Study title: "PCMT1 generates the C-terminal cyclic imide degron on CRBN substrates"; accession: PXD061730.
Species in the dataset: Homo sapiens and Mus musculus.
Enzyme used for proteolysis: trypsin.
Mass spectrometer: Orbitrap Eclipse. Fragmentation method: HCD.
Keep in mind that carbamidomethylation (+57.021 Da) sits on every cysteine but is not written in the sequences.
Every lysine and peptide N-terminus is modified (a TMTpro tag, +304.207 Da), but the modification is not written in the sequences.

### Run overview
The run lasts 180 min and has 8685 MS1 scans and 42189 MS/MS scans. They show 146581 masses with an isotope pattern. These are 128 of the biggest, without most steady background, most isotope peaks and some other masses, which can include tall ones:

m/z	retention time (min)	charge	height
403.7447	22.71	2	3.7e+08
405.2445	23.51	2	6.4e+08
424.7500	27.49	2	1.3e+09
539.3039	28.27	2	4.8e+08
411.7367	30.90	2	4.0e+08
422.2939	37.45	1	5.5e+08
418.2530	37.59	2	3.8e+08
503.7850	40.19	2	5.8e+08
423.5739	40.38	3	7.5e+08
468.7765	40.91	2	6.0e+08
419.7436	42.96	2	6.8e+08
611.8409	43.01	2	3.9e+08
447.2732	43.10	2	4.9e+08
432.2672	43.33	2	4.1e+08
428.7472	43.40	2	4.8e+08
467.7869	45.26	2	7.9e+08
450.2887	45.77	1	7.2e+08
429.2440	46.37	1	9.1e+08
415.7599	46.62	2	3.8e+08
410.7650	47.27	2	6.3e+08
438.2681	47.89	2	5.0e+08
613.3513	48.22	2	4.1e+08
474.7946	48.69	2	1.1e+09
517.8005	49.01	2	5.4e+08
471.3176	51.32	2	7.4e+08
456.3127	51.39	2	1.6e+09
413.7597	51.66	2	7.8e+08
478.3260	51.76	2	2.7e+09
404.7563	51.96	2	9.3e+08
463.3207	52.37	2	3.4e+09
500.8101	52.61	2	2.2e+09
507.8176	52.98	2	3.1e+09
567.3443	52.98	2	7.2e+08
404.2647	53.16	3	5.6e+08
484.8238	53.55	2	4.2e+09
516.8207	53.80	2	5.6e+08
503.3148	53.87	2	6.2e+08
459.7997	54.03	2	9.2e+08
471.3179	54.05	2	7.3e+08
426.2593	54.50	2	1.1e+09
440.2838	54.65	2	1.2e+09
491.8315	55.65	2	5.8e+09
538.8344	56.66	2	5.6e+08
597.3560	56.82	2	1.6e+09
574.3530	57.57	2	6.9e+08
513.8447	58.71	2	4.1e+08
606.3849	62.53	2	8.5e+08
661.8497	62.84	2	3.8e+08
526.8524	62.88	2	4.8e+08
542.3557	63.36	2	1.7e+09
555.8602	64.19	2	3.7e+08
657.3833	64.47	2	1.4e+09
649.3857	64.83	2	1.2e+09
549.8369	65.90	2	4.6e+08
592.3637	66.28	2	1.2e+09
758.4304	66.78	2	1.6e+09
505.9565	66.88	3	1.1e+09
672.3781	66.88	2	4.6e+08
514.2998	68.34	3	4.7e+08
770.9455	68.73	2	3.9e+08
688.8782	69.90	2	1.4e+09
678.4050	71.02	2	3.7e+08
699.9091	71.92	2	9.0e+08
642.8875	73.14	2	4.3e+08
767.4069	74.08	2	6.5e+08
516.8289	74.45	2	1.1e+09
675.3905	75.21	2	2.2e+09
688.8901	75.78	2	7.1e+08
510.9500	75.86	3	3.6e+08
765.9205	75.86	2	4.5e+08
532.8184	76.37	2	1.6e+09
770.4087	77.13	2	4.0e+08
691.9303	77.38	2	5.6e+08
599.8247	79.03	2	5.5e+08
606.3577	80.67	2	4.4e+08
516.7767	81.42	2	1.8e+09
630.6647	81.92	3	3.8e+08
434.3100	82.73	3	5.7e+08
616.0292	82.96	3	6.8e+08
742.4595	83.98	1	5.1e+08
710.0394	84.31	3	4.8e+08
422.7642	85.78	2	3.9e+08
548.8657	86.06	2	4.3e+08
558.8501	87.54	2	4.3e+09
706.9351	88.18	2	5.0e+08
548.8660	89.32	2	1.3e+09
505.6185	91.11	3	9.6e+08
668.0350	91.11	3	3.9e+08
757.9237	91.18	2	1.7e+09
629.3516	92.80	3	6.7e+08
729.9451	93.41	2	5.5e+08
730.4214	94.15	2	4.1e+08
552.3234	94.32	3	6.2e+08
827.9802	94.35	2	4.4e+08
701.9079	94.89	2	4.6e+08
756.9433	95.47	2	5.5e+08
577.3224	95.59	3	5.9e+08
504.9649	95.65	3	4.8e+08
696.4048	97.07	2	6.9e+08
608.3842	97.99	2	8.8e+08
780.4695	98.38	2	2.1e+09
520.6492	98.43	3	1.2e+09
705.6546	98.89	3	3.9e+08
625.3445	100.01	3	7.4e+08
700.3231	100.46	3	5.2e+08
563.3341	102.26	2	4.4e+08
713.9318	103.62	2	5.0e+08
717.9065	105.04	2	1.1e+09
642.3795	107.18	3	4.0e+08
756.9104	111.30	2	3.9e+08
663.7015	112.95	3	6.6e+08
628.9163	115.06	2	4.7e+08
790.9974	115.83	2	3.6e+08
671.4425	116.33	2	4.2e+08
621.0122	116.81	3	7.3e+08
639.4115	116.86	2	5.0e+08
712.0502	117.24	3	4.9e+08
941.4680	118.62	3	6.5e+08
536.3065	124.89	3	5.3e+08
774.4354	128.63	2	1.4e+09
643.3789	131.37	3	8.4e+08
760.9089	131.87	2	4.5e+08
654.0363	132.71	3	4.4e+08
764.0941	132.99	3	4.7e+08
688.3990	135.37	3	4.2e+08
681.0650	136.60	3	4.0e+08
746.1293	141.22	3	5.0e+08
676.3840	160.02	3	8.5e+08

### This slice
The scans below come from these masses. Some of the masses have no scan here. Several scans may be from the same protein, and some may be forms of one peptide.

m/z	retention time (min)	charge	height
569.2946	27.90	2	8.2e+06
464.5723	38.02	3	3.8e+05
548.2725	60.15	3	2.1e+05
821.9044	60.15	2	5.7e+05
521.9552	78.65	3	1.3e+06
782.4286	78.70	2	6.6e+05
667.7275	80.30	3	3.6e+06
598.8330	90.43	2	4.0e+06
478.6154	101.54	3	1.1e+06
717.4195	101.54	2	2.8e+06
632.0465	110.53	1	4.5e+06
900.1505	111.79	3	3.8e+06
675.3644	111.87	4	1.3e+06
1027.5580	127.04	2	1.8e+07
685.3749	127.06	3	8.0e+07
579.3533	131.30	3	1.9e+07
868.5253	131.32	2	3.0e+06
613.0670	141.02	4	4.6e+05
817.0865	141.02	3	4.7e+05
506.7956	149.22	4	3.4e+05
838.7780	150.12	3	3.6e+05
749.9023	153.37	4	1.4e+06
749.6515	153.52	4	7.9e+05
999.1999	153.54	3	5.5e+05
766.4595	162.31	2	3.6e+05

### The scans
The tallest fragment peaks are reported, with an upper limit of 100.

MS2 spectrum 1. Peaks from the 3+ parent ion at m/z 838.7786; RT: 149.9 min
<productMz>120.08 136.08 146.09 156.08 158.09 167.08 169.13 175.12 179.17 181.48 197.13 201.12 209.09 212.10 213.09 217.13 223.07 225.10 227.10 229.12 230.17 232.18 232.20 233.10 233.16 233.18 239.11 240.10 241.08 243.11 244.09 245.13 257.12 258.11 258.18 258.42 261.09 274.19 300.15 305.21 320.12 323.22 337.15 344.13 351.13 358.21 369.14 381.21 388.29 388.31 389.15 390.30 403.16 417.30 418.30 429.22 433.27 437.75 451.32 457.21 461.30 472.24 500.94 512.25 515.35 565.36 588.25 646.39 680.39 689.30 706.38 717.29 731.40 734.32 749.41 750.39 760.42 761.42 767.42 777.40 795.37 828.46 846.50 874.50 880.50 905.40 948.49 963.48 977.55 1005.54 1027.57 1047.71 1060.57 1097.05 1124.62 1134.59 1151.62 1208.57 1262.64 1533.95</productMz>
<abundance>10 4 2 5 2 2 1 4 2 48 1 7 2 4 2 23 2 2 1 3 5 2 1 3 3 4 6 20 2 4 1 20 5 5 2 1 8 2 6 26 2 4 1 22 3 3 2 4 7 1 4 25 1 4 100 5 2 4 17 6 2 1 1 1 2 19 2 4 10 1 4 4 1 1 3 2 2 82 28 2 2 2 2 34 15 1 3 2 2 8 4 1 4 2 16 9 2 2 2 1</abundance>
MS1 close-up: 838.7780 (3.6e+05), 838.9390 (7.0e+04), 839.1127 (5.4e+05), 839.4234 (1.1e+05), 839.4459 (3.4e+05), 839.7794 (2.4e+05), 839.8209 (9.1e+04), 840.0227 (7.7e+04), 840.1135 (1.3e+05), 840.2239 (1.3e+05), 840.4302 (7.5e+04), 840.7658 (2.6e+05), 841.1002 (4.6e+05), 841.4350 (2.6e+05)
First choice: IPMDIMEQQPFLSDNK
Confidence: very strong, 99%
Protein: Electrogenic sodium bicarbonate cotransporter 1 (Slc4a4, O88343)
Marked peaks:
| m/z | ion |
|---|---|
| 451.32 | y1 +K |
| 565.36 | y2 +N |
| 680.39 | y3 +D |
| 767.42 | y4 +S |
| 880.50 | y5 +L |
| 1027.57 | y6 +F |
| 1124.62 | y7 +P |
| 418.30 | b1 +I |
| 515.35 | b2 +P |
| 646.39 | b3 +M |
| 761.42 | b4 +D |
| 874.50 | b5 +I |
| 1005.54 | b6 +M |
| 1134.59 | b7 +E |
| 1262.64 | b8 +Q |
| 749.41 | y4-H2O |
| 750.39 | y4-NH3 |
| 390.30 | a1 |
| 846.50 | a5 |
| 977.55 | a6 |
| 201.12 | internal LS |
| 217.13 | internal PF-CO |
| 229.12 | internal DI |
| 233.10 | internal ME-CO |
| 240.10 | internal EQ-H2O |
| 245.13 | internal PF |
| 257.12 | internal QQ |
| 258.11 | internal EQ |
| 261.09 | internal ME |
| 344.13 | internal PMD |
| 358.21 | internal PFL |
| 389.15 | internal MEQ |
| 457.21 | internal PMDI |
| 588.25 | internal PMDIM |
| 717.29 | internal PMDIME |
| 120.08 | immonium F |
| 305.21 | whole tag |

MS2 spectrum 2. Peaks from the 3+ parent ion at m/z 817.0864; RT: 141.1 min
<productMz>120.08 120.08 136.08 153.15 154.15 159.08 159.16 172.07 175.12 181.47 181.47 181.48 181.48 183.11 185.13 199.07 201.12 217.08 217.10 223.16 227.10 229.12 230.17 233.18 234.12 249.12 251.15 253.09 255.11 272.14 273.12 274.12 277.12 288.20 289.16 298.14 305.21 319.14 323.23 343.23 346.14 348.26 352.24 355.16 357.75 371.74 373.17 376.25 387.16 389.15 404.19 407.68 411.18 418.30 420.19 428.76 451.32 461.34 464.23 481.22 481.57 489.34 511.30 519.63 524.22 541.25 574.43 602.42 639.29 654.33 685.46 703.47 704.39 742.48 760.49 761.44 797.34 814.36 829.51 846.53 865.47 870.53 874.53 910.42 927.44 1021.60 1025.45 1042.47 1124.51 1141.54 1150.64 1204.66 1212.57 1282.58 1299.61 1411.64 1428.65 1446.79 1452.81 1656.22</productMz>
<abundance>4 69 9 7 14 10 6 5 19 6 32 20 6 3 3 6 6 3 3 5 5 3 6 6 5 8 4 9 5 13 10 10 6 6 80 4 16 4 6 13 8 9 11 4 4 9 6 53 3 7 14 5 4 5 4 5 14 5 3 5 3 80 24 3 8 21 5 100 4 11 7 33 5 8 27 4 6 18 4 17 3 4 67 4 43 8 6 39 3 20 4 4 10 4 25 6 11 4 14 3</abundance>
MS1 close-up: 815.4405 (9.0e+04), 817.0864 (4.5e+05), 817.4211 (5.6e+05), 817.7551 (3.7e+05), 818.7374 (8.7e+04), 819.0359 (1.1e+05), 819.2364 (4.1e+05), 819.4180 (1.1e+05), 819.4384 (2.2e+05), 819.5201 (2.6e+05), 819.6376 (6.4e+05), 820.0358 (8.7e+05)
First choice: ALLTGNFESAVDLCLHDNR
Confidence: very strong, 99%
Protein: Protein transport protein Sec31A (Sec31a, Q3UPL0)
Marked peaks:
| m/z | ion |
|---|---|
| 175.12 | y1 +R |
| 289.16 | y2 +N |
| 404.19 | y3 +D |
| 541.25 | y4 +H |
| 654.33 | y5 +L |
| 814.36 | y6 +C |
| 407.68 | y6++ |
| 927.44 | y7 +L |
| 464.23 | y7++ |
| 1042.47 | y8 +D |
| 1141.54 | y9 +V |
| 1212.57 | y10 +A |
| 1299.61 | y11 +S |
| 1428.65 | y12 +E |
| 376.25 | b1 +A |
| 489.34 | b2 +L |
| 602.42 | b3 +L |
| 703.47 | b4 +T |
| 760.49 | b5 +G |
| 874.53 | b6 +N |
| 1021.60 | b7 +F |
| 1150.64 | b8 +E |
| 272.14 | y2-NH3 |
| 387.16 | y3-NH3 |
| 524.22 | y4-NH3 |
| 797.34 | y6-NH3 |
| 910.42 | y7-NH3 |
| 1025.45 | y8-NH3 |
| 1124.51 | y9-NH3 |
| 1282.58 | y11-NH3 |
| 1411.64 | y12-NH3 |
| 685.46 | b4-H2O |
| 742.48 | b5-H2O |
| 348.26 | a1 |
| 461.34 | a2 |
| 574.43 | a3 |
| 846.53 | a6 |
| 159.08 | internal TG |
| 172.07 | internal GN |
| 199.07 | internal ES-H2O |
| 201.12 | internal DL-CO |
| 217.08 | internal ES |
| 223.16 | internal LH-CO |
| 229.12 | internal DL |
| 249.12 | internal FE-CO |
| 251.15 | internal LH |
| 253.09 | internal HD |
| 255.11 | internal TGN-H2O |
| 273.12 | internal TGN |
| 274.12 | internal LC |
| 277.12 | internal FE |
| 319.14 | internal GNF |
| 373.17 | internal SAVD |
| 389.15 | internal DLC |
| 411.18 | internal CLH |
| 420.19 | internal TGNF |
| 120.08 | immonium F |
| 305.21 | whole tag |

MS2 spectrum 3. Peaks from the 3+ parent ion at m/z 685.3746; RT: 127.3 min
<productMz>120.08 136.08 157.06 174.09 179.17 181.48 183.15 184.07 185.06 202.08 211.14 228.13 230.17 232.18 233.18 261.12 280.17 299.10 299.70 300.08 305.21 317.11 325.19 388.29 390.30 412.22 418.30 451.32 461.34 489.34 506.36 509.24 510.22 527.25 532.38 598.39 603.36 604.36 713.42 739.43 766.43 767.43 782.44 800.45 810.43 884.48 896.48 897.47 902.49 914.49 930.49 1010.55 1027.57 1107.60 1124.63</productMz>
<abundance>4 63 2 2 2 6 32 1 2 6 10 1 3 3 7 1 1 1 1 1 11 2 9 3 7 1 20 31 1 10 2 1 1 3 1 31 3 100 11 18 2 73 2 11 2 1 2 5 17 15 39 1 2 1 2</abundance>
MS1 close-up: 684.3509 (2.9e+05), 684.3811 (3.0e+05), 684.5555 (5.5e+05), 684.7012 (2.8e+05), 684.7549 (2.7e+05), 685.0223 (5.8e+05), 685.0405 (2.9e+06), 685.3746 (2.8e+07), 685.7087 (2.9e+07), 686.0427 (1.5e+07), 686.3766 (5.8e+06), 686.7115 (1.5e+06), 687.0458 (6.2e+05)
First choice: LADYYPINSDFK
Confidence: very strong, 99%
Protein: Electrogenic sodium bicarbonate cotransporter 1 (Slc4a4, O88343)
Marked peaks:
| m/z | ion |
|---|---|
| 451.32 | y1 +K |
| 598.39 | y2 +F |
| 299.70 | y2++ |
| 713.42 | y3 +D |
| 800.45 | y4 +S |
| 914.49 | y5 +N |
| 1027.57 | y6 +I |
| 1124.63 | y7 +P |
| 418.30 | b1 +L |
| 489.34 | b2 +A |
| 604.36 | b3 +D |
| 767.43 | b4 +Y |
| 930.49 | b5 +Y |
| 782.44 | y4-H2O |
| 896.48 | y5-H2O |
| 897.47 | y5-NH3 |
| 1010.55 | y6-NH3 |
| 1107.60 | y7-NH3 |
| 390.30 | a1 |
| 461.34 | a2 |
| 739.43 | a4 |
| 902.49 | a5 |
| 174.09 | internal NS-CO |
| 183.15 | internal PI-CO |
| 184.07 | internal NS-H2O |
| 202.08 | internal NS |
| 211.14 | internal PI |
| 228.13 | internal IN |
| 261.12 | internal YP |
| 299.10 | internal NSD-H2O |
| 317.11 | internal NSD |
| 325.19 | internal PIN |
| 412.22 | internal PINS |
| 527.25 | internal PINSD |
| 120.08 | immonium F |
| 136.08 | immonium Y |
| 305.21 | whole tag |

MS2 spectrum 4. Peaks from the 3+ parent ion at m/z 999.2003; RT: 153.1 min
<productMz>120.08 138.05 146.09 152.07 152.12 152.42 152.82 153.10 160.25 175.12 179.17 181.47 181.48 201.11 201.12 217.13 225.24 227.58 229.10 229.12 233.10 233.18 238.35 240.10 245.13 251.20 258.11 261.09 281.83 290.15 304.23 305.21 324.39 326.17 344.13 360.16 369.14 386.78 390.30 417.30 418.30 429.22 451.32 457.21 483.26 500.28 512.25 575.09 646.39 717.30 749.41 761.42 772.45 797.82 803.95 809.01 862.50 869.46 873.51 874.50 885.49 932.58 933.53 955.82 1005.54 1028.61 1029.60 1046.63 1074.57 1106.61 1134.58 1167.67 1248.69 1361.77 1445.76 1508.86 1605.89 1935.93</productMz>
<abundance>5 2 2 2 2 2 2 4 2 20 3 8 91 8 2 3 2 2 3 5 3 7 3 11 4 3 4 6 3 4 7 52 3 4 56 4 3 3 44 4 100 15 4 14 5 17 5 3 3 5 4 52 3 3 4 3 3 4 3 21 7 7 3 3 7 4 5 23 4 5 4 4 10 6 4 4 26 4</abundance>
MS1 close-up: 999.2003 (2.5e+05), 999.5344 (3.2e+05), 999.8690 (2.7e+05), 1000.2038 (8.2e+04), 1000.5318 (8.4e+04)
Relative to scan 1, this peptide measures about 481.27 Da heavier. The peaks in common include that scan's b1, b3, b4, b5, b6 and b7. Shifted by that mass: that scan's y1 to 932.58 (y5 here), y2 to 1046.63 (y6 here), y4 to 1248.69 (y8 here), y5 to 1361.77 (y9 here), y7 to 1605.89 (y11 here).
First choice: IPMDIMEQQPFLSDNKPLDR
Confidence: very strong, 99%
Protein: Electrogenic sodium bicarbonate cotransporter 1 (Slc4a4, O88343)
Marked peaks:
| m/z | ion |
|---|---|
| 175.12 | y1 +R |
| 290.15 | y2 +D |
| 500.28 | y4 +PL |
| 932.58 | y5 +K |
| 1046.63 | y6 +N |
| 1248.69 | y8 +SD |
| 1361.77 | y9 +L |
| 1605.89 | y11 +PF |
| 418.30 | b1 +I |
| 646.39 | b3 +PM |
| 761.42 | b4 +D |
| 874.50 | b5 +I |
| 1005.54 | b6 +M |
| 1134.58 | b7 +E |
| 483.26 | y4-NH3 |
| 1029.60 | y6-NH3 |
| 390.30 | a1 |
| 201.11 | internal PM-CO |
| 201.12 | internal LS |
| 217.13 | internal PF-CO |
| 229.10 | internal PM |
| 229.12 | internal DI |
| 233.10 | internal ME-CO |
| 240.10 | internal EQ-H2O |
| 245.13 | internal PF |
| 258.11 | internal EQ |
| 261.09 | internal ME |
| 326.17 | internal PLD |
| 344.13 | internal PMD |
| 360.16 | internal MDI |
| 457.21 | internal PMDI |
| 717.30 | internal PMDIME |
| 749.41 | internal SDNK |
| 120.08 | immonium F |
| 305.21 | whole tag |

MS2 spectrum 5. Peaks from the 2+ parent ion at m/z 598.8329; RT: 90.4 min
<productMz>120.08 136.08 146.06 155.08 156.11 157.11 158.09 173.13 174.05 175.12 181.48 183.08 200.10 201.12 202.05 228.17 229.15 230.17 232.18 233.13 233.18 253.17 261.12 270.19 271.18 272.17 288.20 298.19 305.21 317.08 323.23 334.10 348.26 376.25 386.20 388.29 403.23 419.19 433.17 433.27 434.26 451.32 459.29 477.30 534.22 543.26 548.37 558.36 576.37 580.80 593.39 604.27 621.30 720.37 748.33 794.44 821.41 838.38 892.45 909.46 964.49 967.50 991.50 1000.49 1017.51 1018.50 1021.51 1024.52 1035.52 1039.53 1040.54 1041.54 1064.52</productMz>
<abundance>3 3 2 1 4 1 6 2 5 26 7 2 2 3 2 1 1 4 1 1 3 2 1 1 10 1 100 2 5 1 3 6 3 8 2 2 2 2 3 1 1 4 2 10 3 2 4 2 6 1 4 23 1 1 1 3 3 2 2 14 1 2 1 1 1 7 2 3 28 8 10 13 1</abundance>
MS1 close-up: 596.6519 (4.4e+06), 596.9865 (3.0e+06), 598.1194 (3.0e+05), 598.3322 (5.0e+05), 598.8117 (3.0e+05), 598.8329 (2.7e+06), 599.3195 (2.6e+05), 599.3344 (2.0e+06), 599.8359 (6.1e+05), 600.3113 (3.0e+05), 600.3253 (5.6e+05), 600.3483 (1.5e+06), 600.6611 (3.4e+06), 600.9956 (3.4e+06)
First choice: ATVW(+31.99)DLR
Confidence: strong, 90%
Protein: Protein transport protein Sec31A (Sec31a, Q3UPL0)
Marked peaks:
| m/z | ion |
|---|---|
| 175.12 | y1 +R |
| 288.20 | y2 +L |
| 403.23 | y3 +D |
| 621.30 | y4 +W(+31.99) |
| 720.37 | y5 +V |
| 821.41 | y6 +T |
| 376.25 | b1 +A |
| 477.30 | b2 +T |
| 576.37 | b3 +V |
| 794.44 | b4 +W(+31.99) |
| 909.46 | b5 +D |
| 157.11 | y1-H2O |
| 158.09 | y1-NH3 |
| 270.19 | y2-H2O |
| 271.18 | y2-NH3 |
| 386.20 | y3-NH3 |
| 604.27 | y4-NH3 |
| 459.29 | b2-H2O |
| 558.36 | b3-H2O |
| 348.26 | a1 |
| 548.37 | a3 |
| 173.13 | internal TV-CO |
| 201.12 | internal TV |
| 334.10 | internal W(+31.99)D |
| 419.19 | internal TVW(+31.99) |
| 433.17 | internal VW(+31.99)D |
| 534.22 | internal TVW(+31.99)D |
| 305.21 | whole tag |

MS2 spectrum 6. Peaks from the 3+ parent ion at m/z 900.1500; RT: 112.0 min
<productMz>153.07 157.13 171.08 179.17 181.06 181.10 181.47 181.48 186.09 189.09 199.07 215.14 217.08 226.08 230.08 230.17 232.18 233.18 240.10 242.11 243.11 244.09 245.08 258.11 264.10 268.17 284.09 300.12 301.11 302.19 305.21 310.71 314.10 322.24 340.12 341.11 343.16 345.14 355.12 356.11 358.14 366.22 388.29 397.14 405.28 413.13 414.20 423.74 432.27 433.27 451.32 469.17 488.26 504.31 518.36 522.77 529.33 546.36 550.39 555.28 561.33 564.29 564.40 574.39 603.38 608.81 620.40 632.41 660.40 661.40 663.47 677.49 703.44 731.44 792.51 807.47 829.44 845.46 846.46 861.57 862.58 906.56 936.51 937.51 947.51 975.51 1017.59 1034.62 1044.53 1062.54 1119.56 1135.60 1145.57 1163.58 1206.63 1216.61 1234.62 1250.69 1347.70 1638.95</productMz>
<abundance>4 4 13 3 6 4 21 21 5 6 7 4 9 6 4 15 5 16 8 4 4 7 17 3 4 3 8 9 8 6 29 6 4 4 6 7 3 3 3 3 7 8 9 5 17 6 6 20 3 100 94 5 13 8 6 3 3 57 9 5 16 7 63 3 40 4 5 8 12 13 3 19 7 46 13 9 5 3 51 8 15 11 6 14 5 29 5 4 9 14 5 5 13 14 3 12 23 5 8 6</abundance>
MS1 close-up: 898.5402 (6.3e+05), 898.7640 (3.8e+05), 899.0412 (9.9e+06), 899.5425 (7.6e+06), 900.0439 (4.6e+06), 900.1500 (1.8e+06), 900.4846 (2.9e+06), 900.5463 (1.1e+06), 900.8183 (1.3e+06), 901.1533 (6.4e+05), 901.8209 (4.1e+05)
First choice: QLGQDESTAITSEQNDILK
Confidence: very strong, 99%
Protein: Protein PRRC2C (Prrc2c, Q3TLH4)
Marked peaks:
| m/z | ion |
|---|---|
| 451.32 | y1 +K |
| 564.40 | y2 +L |
| 677.49 | y3 +I |
| 792.51 | y4 +D |
| 906.56 | y5 +N |
| 1034.62 | y6 +Q |
| 1250.69 | y8 +SE |
| 433.27 | b1 +Q |
| 546.36 | b2 +L |
| 603.38 | b3 +G |
| 731.44 | b4 +Q |
| 846.46 | b5 +D |
| 975.51 | b6 +E |
| 1062.54 | b7 +S |
| 1163.58 | b8 +T |
| 1234.62 | b9 +A |
| 1347.70 | b10 +I |
| 1017.59 | y6-NH3 |
| 529.33 | b2-NH3 |
| 829.44 | b5-NH3 |
| 1044.53 | b7-H2O |
| 1145.57 | b8-H2O |
| 1216.61 | b9-H2O |
| 405.28 | a1 |
| 518.36 | a2 |
| 703.44 | a4 |
| 947.51 | a6 |
| 1206.63 | a9 |
| 171.08 | internal ST-H2O |
| 186.09 | internal GQ |
| 189.09 | internal ST |
| 199.07 | internal ES-H2O |
| 215.14 | internal IT |
| 217.08 | internal ES |
| 230.08 | internal ND |
| 240.10 | internal EQ-H2O |
| 243.11 | internal QN |
| 244.09 | internal QD |
| 245.08 | internal DE |
| 258.11 | internal EQ |
| 301.11 | internal GQD |
| 343.16 | internal NDI |
| 345.14 | internal SEQ |
| 358.14 | internal QND |
| 414.20 | internal LGQD |
| 305.21 | whole tag |
Probably mixed in: QAGVFEPTIVK [z=2] - b2 504.31, y2 550.39, b3 561.33, b4 660.40, y3 663.47, b5 807.47, y5 861.57, b6 936.51

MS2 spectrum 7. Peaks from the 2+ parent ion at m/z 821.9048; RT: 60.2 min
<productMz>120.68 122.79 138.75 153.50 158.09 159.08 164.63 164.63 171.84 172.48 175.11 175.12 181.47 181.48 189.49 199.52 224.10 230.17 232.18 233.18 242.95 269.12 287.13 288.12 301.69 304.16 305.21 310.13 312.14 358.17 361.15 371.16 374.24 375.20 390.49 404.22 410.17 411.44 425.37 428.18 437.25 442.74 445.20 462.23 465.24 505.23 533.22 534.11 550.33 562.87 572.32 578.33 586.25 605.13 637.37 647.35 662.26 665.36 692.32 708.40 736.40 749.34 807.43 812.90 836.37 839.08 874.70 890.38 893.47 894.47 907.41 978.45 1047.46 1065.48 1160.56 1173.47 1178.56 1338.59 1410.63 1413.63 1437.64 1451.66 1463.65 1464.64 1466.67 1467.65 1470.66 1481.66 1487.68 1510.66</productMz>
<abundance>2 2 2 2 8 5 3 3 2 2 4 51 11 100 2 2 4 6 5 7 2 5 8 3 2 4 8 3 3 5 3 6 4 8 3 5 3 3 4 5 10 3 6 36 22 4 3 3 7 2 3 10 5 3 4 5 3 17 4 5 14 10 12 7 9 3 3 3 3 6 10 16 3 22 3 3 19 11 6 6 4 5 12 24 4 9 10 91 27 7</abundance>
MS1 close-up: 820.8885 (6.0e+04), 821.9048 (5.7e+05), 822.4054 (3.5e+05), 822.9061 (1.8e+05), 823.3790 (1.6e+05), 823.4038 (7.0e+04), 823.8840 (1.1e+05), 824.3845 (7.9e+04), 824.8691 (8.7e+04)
First choice: CLSAASGTESAER
Confidence: very strong, 99%
Protein: Retinoblastoma-like protein 2 (Rbl2, Q64700)
Marked peaks:
| m/z | ion |
|---|---|
| 175.12 | y1 +R |
| 304.16 | y2 +E |
| 375.20 | y3 +A |
| 462.23 | y4 +S |
| 692.32 | y6 +TE |
| 749.34 | y7 +G |
| 836.37 | y8 +S |
| 907.41 | y9 +A |
| 978.45 | y10 +A |
| 1065.48 | y11 +S |
| 1178.56 | y12 +L |
| 465.24 | b1 +C |
| 578.33 | b2 +L |
| 665.36 | b3 +S |
| 736.40 | b4 +A |
| 807.43 | b5 +A |
| 894.47 | b6 +S |
| 158.09 | y1-NH3 |
| 287.13 | y2-NH3 |
| 358.17 | y3-NH3 |
| 445.20 | y4-NH3 |
| 890.38 | y9-NH3 |
| 1047.46 | y11-H2O |
| 1160.56 | y12-H2O |
| 647.35 | b3-H2O |
| 437.25 | a1 |
| 550.33 | a2 |
| 637.37 | a3 |
| 708.40 | a4 |
| 812.90 | precursor-H2O++ |
| 159.08 | internal SA |
| 288.12 | internal GTE |
| 305.21 | whole tag |

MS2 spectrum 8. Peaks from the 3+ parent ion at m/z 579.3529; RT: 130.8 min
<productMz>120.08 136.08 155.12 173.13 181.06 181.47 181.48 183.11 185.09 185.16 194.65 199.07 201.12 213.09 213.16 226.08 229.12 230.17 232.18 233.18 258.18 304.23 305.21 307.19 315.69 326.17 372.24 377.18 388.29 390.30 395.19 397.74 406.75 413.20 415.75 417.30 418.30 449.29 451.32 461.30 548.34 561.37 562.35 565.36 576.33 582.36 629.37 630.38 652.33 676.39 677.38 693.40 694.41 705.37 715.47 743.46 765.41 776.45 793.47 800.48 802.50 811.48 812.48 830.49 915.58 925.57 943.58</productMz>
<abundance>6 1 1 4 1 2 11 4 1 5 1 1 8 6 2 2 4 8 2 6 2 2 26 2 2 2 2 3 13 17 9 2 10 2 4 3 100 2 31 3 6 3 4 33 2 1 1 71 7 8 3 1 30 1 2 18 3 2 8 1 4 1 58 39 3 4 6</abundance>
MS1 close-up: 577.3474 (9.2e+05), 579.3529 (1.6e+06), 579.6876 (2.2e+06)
First choice: LPDLSLVENK
Confidence: very strong, 99%
Protein: Protein PRRC2C (Prrc2c, Q3TLH4)
Marked peaks:
| m/z | ion |
|---|---|
| 451.32 | y1 +K |
| 565.36 | y2 +N |
| 694.41 | y3 +E |
| 793.47 | y4 +V |
| 418.30 | b1 +L |
| 630.38 | b3 +PD |
| 743.46 | b4 +L |
| 830.49 | b5 +S |
| 943.58 | b6 +L |
| 548.34 | y2-NH3 |
| 676.39 | y3-H2O |
| 677.38 | y3-NH3 |
| 776.45 | y4-NH3 |
| 812.48 | b5-H2O |
| 925.57 | b6-H2O |
| 390.30 | a1 |
| 715.47 | a4 |
| 802.50 | a5 |
| 915.58 | a6 |
| 173.13 | internal LS-CO |
| 183.11 | internal LS-H2O |
| 185.09 | internal PD-CO |
| 185.16 | internal LV-CO |
| 201.12 | internal LS |
| 213.09 | internal PD |
| 213.16 | internal LV |
| 229.12 | internal DL |
| 326.17 | internal PDL |
| 413.20 | internal PDLS |
| 305.21 | whole tag |

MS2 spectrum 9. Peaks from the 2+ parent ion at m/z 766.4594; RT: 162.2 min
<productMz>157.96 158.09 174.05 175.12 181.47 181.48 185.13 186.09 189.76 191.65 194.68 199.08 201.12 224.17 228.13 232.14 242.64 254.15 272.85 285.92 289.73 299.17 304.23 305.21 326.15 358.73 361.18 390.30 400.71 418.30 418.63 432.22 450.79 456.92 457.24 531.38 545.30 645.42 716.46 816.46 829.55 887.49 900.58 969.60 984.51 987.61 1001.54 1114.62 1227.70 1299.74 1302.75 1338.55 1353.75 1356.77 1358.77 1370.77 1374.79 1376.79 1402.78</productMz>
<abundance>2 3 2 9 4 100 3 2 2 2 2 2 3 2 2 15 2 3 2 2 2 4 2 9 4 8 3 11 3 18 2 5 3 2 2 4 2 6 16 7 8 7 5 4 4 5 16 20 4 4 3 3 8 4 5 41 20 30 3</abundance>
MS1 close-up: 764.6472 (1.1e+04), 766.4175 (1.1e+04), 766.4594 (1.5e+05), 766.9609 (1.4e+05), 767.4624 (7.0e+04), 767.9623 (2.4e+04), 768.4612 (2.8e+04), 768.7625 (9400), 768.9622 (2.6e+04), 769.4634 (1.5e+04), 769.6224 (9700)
First choice: LINALASLAEGR
Confidence: very strong, 99%
Protein: LisH domain-containing protein ARMC9 (Armc9, Q9D2I5)
Marked peaks:
| m/z | ion |
|---|---|
| 175.12 | y1 +R |
| 232.14 | y2 +G |
| 361.18 | y3 +E |
| 432.22 | y4 +A |
| 545.30 | y5 +L |
| 816.46 | y8 +LAS |
| 887.49 | y9 +A |
| 1001.54 | y10 +N |
| 1114.62 | y11 +I |
| 418.30 | b1 +L |
| 531.38 | b2 +I |
| 645.42 | b3 +N |
| 716.46 | b4 +A |
| 829.55 | b5 +L |
| 900.58 | b6 +A |
| 987.61 | b7 +S |
| 158.09 | y1-NH3 |
| 984.51 | y10-NH3 |
| 969.60 | b7-H2O |
| 390.30 | a1 |
| 299.17 | internal INA |
| 305.21 | whole tag |

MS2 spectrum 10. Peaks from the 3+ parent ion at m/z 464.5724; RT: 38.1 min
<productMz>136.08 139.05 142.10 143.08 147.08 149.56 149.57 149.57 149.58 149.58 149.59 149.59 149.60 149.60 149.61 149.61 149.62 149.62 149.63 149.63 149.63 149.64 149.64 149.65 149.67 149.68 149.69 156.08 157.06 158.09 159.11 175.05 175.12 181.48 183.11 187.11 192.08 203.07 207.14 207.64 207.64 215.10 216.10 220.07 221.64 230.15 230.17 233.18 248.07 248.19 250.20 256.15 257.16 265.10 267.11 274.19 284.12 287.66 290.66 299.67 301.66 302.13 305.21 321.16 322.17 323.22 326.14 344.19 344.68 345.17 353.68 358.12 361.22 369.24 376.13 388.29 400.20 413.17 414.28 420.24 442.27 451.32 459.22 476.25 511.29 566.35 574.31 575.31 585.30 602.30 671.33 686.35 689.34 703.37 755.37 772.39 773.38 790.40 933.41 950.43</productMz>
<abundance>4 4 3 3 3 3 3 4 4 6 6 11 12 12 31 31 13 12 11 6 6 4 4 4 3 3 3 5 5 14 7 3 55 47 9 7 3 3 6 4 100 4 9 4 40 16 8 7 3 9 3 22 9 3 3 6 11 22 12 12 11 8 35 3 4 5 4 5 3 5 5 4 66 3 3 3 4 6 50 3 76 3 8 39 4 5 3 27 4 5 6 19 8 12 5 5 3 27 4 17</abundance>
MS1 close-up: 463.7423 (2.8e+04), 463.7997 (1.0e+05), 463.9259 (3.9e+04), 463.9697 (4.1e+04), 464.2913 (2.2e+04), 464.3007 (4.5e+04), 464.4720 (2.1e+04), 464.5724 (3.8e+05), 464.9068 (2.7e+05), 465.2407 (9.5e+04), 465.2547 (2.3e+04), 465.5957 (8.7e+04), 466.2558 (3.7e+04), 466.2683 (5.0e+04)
First choice: HCSQVDSVR
Confidence: very strong, 99%
Protein: Src substrate cortactin (Cttn, Q60598)
Marked peaks:
| m/z | ion |
|---|---|
| 175.12 | y1 +R |
| 274.19 | y2 +V |
| 361.22 | y3 +S |
| 476.25 | y4 +D |
| 575.31 | y5 +V |
| 703.37 | y6 +Q |
| 790.40 | y7 +S |
| 950.43 | y8 +C |
| 442.27 | b1 +H |
| 221.64 | b1++ |
| 602.30 | b2 +C |
| 301.66 | b2++ |
| 689.34 | b3 +S |
| 345.17 | b3++ |
| 158.09 | y1-NH3 |
| 257.16 | y2-NH3 |
| 344.19 | y3-NH3 |
| 459.22 | y4-NH3 |
| 686.35 | y6-NH3 |
| 772.39 | y7-H2O |
| 773.38 | y7-NH3 |
| 933.41 | y8-NH3 |
| 671.33 | b3-H2O |
| 400.20 | b4-H2O++ |
| 414.28 | a1 |
| 574.31 | a2 |
| 159.11 | internal SV-CO |
| 187.11 | internal SV |
| 203.07 | internal DS |
| 215.10 | internal VD |
| 216.10 | internal SQ |
| 220.07 | internal CS-CO |
| 248.07 | internal CS |
| 284.12 | internal VDS-H2O |
| 302.13 | internal VDS |
| 358.12 | internal CSQ-H2O |
| 376.13 | internal CSQ |
| 305.21 | whole tag |

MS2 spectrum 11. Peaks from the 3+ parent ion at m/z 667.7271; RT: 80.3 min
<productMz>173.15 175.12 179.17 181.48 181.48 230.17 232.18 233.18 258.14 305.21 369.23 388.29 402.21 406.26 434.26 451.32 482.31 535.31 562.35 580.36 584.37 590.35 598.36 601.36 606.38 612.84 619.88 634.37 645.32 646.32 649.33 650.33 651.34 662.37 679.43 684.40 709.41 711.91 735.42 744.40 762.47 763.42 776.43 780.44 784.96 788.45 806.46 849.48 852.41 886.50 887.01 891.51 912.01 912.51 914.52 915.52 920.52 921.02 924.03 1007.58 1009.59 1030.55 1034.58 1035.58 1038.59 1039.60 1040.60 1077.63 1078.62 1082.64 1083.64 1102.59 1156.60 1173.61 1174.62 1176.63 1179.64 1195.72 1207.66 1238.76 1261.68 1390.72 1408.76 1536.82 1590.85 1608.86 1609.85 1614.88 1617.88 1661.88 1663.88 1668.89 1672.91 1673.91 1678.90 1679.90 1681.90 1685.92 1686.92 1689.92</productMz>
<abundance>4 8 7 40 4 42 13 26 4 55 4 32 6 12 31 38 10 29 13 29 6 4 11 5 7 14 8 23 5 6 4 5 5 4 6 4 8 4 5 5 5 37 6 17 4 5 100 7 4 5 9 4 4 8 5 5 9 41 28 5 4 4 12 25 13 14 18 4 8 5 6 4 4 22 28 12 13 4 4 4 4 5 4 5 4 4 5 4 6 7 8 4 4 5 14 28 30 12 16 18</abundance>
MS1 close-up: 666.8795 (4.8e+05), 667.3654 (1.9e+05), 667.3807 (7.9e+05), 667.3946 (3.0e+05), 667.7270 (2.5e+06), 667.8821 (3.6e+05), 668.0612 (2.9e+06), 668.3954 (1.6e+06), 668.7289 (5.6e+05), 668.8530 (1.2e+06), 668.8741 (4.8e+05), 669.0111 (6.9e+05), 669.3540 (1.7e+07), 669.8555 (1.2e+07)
First choice: ETVEKPEEK
Confidence: very strong, 99%
Protein: Protein PRRC2C (Prrc2c, Q3TLH4)
Marked peaks:
| m/z | ion |
|---|---|
| 451.32 | y1 +K |
| 580.36 | y2 +E |
| 709.41 | y3 +E |
| 806.46 | y4 +P |
| 1238.76 | y5 +K |
| 619.88 | y5++ |
| 684.40 | y6++ +E |
| 434.26 | b1 +E |
| 535.31 | b2 +T |
| 634.37 | b3 +V |
| 763.42 | b4 +E |
| 1195.72 | b5 +K |
| 598.36 | b5++ |
| 562.35 | y2-H2O |
| 788.45 | y4-H2O |
| 406.26 | a1 |
| 606.38 | a3 |
| 735.42 | a4 |
| 762.47 | internal TVEK |
| 305.21 | whole tag |

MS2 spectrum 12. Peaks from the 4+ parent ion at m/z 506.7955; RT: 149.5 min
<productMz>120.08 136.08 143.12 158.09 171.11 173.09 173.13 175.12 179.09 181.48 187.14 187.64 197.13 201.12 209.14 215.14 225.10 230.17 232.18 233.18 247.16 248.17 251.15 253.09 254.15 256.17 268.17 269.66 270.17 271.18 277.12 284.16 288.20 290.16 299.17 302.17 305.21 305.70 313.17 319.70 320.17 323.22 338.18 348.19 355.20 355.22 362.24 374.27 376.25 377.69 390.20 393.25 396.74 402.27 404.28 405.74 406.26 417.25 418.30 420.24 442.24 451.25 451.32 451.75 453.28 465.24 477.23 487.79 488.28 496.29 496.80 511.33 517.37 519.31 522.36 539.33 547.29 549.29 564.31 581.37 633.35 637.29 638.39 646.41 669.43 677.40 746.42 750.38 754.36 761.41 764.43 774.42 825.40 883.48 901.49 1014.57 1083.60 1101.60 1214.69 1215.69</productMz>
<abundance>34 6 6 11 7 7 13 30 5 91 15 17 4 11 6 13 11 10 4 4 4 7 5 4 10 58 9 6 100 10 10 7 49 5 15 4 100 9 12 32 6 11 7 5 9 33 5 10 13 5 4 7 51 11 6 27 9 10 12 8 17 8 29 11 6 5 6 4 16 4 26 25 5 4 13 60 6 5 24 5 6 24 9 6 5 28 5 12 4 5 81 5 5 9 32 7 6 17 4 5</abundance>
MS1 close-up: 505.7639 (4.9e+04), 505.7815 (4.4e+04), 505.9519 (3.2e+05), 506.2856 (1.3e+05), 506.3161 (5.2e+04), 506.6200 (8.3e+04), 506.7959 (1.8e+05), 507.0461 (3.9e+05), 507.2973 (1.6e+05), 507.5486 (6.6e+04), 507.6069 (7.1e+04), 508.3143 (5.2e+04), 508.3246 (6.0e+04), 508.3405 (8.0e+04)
First choice: PHVATLSLHSLFELR
Confidence: very strong, 99%
Protein: Electrogenic sodium bicarbonate cotransporter 1 (Slc4a4, O88343)
Marked peaks:
| m/z | ion |
|---|---|
| 175.12 | y1 +R |
| 288.20 | y2 +L |
| 417.25 | y3 +E |
| 564.31 | y4 +F |
| 677.40 | y5 +L |
| 764.43 | y6 +S |
| 901.49 | y7 +H |
| 451.25 | y7++ |
| 1014.57 | y8 +L |
| 1101.60 | y9 +S |
| 1214.69 | y10 +L |
| 402.27 | b1 +P |
| 539.33 | b2 +H |
| 270.17 | b2++ |
| 638.39 | b3 +V |
| 319.70 | b3++ |
| 355.22 | b4++ +A |
| 405.74 | b5++ +T |
| 158.09 | y1-NH3 |
| 271.18 | y2-NH3 |
| 547.29 | y4-NH3 |
| 746.42 | y6-H2O |
| 883.48 | y7-H2O |
| 442.24 | y7-H2O++ |
| 1083.60 | y9-H2O |
| 396.74 | b5-H2O++ |
| 453.28 | b6-H2O++ |
| 496.80 | b7-H2O++ |
| 374.27 | a1 |
| 511.33 | a2 |
| 143.12 | internal VA-CO |
| 171.11 | internal VA |
| 173.09 | internal AT |
| 173.13 | internal LS-CO |
| 187.14 | internal TL-CO |
| 197.13 | internal TL-H2O |
| 201.12 | internal LS |
| 215.14 | internal TL |
| 225.10 | internal HS |
| 251.15 | internal LH |
| 277.12 | internal FE |
| 284.16 | internal TLS-H2O |
| 302.17 | internal TLS |
| 320.17 | internal SLH-H2O |
| 338.18 | internal SLH |
| 348.19 | internal SLF |
| 390.20 | internal LFE |
| 477.23 | internal SLFE |
| 120.08 | immonium F |
| 305.21 | whole tag |
| 1215.69 | y10 13C |

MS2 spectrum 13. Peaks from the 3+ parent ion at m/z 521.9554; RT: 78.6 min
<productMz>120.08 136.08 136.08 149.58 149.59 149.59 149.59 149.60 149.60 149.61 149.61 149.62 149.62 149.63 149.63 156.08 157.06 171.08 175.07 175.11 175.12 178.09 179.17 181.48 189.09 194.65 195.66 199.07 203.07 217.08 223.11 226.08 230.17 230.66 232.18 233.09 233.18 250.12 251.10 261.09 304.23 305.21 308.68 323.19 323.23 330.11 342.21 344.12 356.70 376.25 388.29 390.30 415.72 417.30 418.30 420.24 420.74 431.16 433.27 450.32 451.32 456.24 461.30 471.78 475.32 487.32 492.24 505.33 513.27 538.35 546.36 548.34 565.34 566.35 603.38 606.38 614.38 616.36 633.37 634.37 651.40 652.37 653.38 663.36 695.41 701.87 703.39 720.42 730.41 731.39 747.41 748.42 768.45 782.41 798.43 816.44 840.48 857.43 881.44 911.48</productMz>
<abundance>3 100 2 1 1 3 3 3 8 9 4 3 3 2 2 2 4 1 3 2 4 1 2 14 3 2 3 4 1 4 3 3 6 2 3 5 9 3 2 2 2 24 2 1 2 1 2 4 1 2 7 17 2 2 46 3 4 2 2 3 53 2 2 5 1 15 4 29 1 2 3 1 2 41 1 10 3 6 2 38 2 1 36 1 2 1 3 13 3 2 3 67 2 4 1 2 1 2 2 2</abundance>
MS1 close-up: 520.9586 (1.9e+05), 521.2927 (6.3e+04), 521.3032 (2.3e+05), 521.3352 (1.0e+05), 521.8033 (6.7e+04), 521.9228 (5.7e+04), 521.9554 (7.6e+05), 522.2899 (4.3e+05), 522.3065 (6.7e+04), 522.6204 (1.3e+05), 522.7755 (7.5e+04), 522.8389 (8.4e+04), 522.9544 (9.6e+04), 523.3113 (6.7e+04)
First choice: ISENYSDK
Confidence: very strong, 99%
Protein: Electrogenic sodium bicarbonate cotransporter 1 (Slc4a4, O88343)
Marked peaks:
| m/z | ion |
|---|---|
| 451.32 | y1 +K |
| 566.35 | y2 +D |
| 653.38 | y3 +S |
| 816.44 | y4 +Y |
| 418.30 | b1 +I |
| 505.33 | b2 +S |
| 634.37 | b3 +E |
| 748.42 | b4 +N |
| 911.48 | b5 +Y |
| 548.34 | y2-H2O |
| 798.43 | y4-H2O |
| 487.32 | b2-H2O |
| 616.36 | b3-H2O |
| 730.41 | b4-H2O |
| 731.39 | b4-NH3 |
| 390.30 | a1 |
| 606.38 | a3 |
| 720.42 | a4 |
| 175.07 | internal SD-CO |
| 189.09 | internal SE-CO |
| 199.07 | internal SE-H2O |
| 203.07 | internal SD |
| 217.08 | internal SE |
| 223.11 | internal YS-CO |
| 233.09 | internal YS-H2O |
| 251.10 | internal YS |
| 136.08 | immonium Y |
| 305.21 | whole tag |

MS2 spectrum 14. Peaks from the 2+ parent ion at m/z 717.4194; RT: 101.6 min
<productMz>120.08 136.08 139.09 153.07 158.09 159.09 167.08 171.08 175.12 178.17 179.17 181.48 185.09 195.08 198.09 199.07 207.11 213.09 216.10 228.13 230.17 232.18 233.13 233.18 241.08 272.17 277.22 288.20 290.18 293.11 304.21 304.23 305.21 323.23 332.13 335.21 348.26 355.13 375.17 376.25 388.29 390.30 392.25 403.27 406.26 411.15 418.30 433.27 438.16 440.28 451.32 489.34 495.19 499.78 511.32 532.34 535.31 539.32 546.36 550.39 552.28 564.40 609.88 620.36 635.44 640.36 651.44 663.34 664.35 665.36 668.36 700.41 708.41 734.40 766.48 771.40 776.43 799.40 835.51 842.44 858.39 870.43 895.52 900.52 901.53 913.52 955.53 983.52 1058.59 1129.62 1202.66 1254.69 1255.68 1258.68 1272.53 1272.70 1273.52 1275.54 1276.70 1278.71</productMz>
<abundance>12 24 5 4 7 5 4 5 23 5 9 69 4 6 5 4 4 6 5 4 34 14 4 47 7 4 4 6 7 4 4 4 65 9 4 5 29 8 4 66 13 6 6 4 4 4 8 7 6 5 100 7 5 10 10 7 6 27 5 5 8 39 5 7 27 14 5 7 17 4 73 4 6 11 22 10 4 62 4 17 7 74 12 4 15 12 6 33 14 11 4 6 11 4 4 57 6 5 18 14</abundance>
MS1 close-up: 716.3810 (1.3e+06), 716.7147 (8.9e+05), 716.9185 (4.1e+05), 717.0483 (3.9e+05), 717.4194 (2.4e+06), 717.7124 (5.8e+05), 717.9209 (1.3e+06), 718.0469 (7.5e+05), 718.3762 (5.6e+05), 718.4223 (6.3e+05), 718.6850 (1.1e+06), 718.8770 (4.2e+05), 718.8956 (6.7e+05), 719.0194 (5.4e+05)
First choice: AYEMALK
Confidence: very strong, 99%
Protein: Glycolipid transfer protein (Gltp, Q9JL62)
Marked peaks:
| m/z | ion |
|---|---|
| 451.32 | y1 +K |
| 564.40 | y2 +L |
| 635.44 | y3 +A |
| 766.48 | y4 +M |
| 895.52 | y5 +E |
| 1058.59 | y6 +Y |
| 376.25 | b1 +A |
| 539.32 | b2 +Y |
| 668.36 | b3 +E |
| 799.40 | b4 +M |
| 870.43 | b5 +A |
| 983.52 | b6 +L |
| 348.26 | a1 |
| 511.32 | a2 |
| 640.36 | a3 |
| 771.40 | a4 |
| 842.44 | a5 |
| 955.53 | a6 |
| 708.41 | precursor-H2O++ |
| 293.11 | internal YE |
| 332.13 | internal EMA |
| 495.19 | internal YEMA |
| 136.08 | immonium Y |
| 305.21 | whole tag |

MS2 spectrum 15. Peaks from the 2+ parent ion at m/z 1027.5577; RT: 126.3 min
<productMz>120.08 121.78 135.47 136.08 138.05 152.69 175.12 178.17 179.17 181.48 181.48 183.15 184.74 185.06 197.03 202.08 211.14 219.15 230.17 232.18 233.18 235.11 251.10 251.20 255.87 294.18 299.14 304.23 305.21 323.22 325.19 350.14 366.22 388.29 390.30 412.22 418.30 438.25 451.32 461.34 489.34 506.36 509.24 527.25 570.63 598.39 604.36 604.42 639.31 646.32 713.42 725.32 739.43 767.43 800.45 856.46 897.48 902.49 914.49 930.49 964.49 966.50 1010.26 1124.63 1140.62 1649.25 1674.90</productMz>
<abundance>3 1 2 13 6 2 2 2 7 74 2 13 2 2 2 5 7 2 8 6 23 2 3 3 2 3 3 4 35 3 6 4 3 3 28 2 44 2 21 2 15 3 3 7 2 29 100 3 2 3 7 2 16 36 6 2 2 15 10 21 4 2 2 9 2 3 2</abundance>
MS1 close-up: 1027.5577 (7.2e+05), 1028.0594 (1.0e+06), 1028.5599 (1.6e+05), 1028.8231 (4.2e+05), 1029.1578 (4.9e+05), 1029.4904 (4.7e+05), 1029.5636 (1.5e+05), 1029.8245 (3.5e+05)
Same neutral mass as scan 3, at another charge. Recurring here: that scan's b4, b5, y1, y2, y3, y4, y5 and y7.
First choice: LADYYPINSDFK
Confidence: very strong, 99%
Protein: Electrogenic sodium bicarbonate cotransporter 1 (Slc4a4, O88343)
Marked peaks:
| m/z | ion |
|---|---|
| 451.32 | y1 +K |
| 598.39 | y2 +F |
| 713.42 | y3 +D |
| 800.45 | y4 +S |
| 914.49 | y5 +N |
| 1124.63 | y7 +PI |
| 418.30 | b1 +L |
| 489.34 | b2 +A |
| 604.36 | b3 +D |
| 767.43 | b4 +Y |
| 930.49 | b5 +Y |
| 1140.62 | b7 +PI |
| 390.30 | a1 |
| 461.34 | a2 |
| 739.43 | a4 |
| 902.49 | a5 |
| 183.15 | internal PI-CO |
| 202.08 | internal NS |
| 211.14 | internal PI |
| 325.19 | internal PIN |
| 350.14 | internal ADY |
| 412.22 | internal PINS |
| 527.25 | internal PINSD |
| 120.08 | immonium F |
| 136.08 | immonium Y |
| 305.21 | whole tag |

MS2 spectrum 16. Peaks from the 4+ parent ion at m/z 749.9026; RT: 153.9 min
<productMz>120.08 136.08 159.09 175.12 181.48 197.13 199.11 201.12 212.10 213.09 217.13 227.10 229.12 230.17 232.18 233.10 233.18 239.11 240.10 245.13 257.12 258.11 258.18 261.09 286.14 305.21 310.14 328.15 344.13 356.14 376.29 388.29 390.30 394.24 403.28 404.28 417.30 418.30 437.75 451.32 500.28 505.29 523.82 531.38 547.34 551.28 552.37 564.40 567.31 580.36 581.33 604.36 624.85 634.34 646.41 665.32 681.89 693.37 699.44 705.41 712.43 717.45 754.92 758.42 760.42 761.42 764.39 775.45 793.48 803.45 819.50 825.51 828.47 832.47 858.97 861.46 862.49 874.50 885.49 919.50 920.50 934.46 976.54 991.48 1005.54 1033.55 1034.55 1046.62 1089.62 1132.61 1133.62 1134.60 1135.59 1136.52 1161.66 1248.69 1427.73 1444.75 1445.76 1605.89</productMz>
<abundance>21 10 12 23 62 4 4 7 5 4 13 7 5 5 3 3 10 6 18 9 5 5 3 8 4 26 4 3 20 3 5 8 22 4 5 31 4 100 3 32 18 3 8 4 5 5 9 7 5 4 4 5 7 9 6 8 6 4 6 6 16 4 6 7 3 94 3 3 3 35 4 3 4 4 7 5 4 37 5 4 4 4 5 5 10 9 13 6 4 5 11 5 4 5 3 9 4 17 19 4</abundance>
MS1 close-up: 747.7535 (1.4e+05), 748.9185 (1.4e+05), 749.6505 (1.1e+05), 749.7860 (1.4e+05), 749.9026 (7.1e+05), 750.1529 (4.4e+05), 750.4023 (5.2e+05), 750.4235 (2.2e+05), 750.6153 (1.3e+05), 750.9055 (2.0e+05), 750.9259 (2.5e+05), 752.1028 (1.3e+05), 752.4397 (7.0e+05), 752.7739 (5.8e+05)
First choice: IPMDIMEQQPFLSDNKPLDR with an M+1 precursor
Confidence: very strong, 99%
Protein: Electrogenic sodium bicarbonate cotransporter 1 (Slc4a4, O88343)
Marked peaks:
| m/z | ion |
|---|---|
| 175.12 | y1 +R |
| 500.28 | y4 +PLD |
| 1046.62 | y6 +NK |
| 523.82 | y6++ |
| 1161.66 | y7 +D |
| 581.33 | y7++ |
| 1248.69 | y8 +S |
| 624.85 | y8++ |
| 754.92 | y10++ +FL |
| 1605.89 | y11 +P |
| 803.45 | y11++ |
| 418.30 | b1 +I |
| 761.42 | b4 +PMD |
| 874.50 | b5 +I |
| 1005.54 | b6 +M |
| 858.97 | y12-NH3++ |
| 390.30 | a1 |
| 344.13 | internal PMD |
| 120.08 | immonium F |
| 305.21 | whole tag |

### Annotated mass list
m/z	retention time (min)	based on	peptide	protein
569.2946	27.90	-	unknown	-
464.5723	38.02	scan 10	HCSQVDSVR	Cttn
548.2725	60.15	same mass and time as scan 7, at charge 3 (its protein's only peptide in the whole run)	CLSAASGTESAER	Rbl2 (rests on one peptide)
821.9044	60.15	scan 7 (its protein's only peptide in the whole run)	CLSAASGTESAER	Rbl2 (rests on one peptide)
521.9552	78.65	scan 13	ISENYSDK	Slc4a4
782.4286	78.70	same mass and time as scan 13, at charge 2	ISENYSDK	Slc4a4
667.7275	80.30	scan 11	ETVEKPEEK	Prrc2c
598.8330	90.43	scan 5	ATVW(+31.99)DLR	Sec31a
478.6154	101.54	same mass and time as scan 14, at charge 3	AYEMALK	Gltp
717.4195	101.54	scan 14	AYEMALK	Gltp
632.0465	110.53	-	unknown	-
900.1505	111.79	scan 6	QLGQDESTAITSEQNDILK	Prrc2c
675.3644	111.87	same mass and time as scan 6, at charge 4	QLGQDESTAITSEQNDILK	Prrc2c
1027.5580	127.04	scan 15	LADYYPINSDFK	Slc4a4
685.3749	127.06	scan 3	LADYYPINSDFK	Slc4a4
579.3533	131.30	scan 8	LPDLSLVENK	Prrc2c
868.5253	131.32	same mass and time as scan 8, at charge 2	LPDLSLVENK	Prrc2c
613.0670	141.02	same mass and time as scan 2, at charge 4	ALLTGNFESAVDLCLHDNR	Sec31a
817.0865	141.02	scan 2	ALLTGNFESAVDLCLHDNR	Sec31a
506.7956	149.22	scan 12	PHVATLSLHSLFELR	Slc4a4
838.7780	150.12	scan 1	IPMDIMEQQPFLSDNK	Slc4a4
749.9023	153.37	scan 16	IPMDIMEQQPFLSDNKPLDR with an M+1 precursor	Slc4a4
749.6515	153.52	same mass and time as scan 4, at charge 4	IPMDIMEQQPFLSDNKPLDR	Slc4a4
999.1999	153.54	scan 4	IPMDIMEQQPFLSDNKPLDR	Slc4a4
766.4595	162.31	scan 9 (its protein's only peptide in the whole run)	LINALASLAEGR	Armc9 (rests on one peptide)

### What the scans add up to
- Scans 1, 3, 4, 12, 13, 15 and 16: 5 peptides of Electrogenic sodium bicarbonate cotransporter 1 (Slc4a4, O88343). These scans cover residues 60-67, 148-162, 607-618 and 1047-1066 of its 1079 residues.
- Scans 2 and 5: 2 peptides of Protein transport protein Sec31A (Sec31a, Q3UPL0). These scans cover residues 193-199 and 575-593 of its 1230 residues.
- Scans 6, 8 and 11: 3 peptides of Protein PRRC2C (Prrc2c, Q3TLH4). These scans cover residues 198-216, 933-941 and 2053-2062 of its 2846 residues.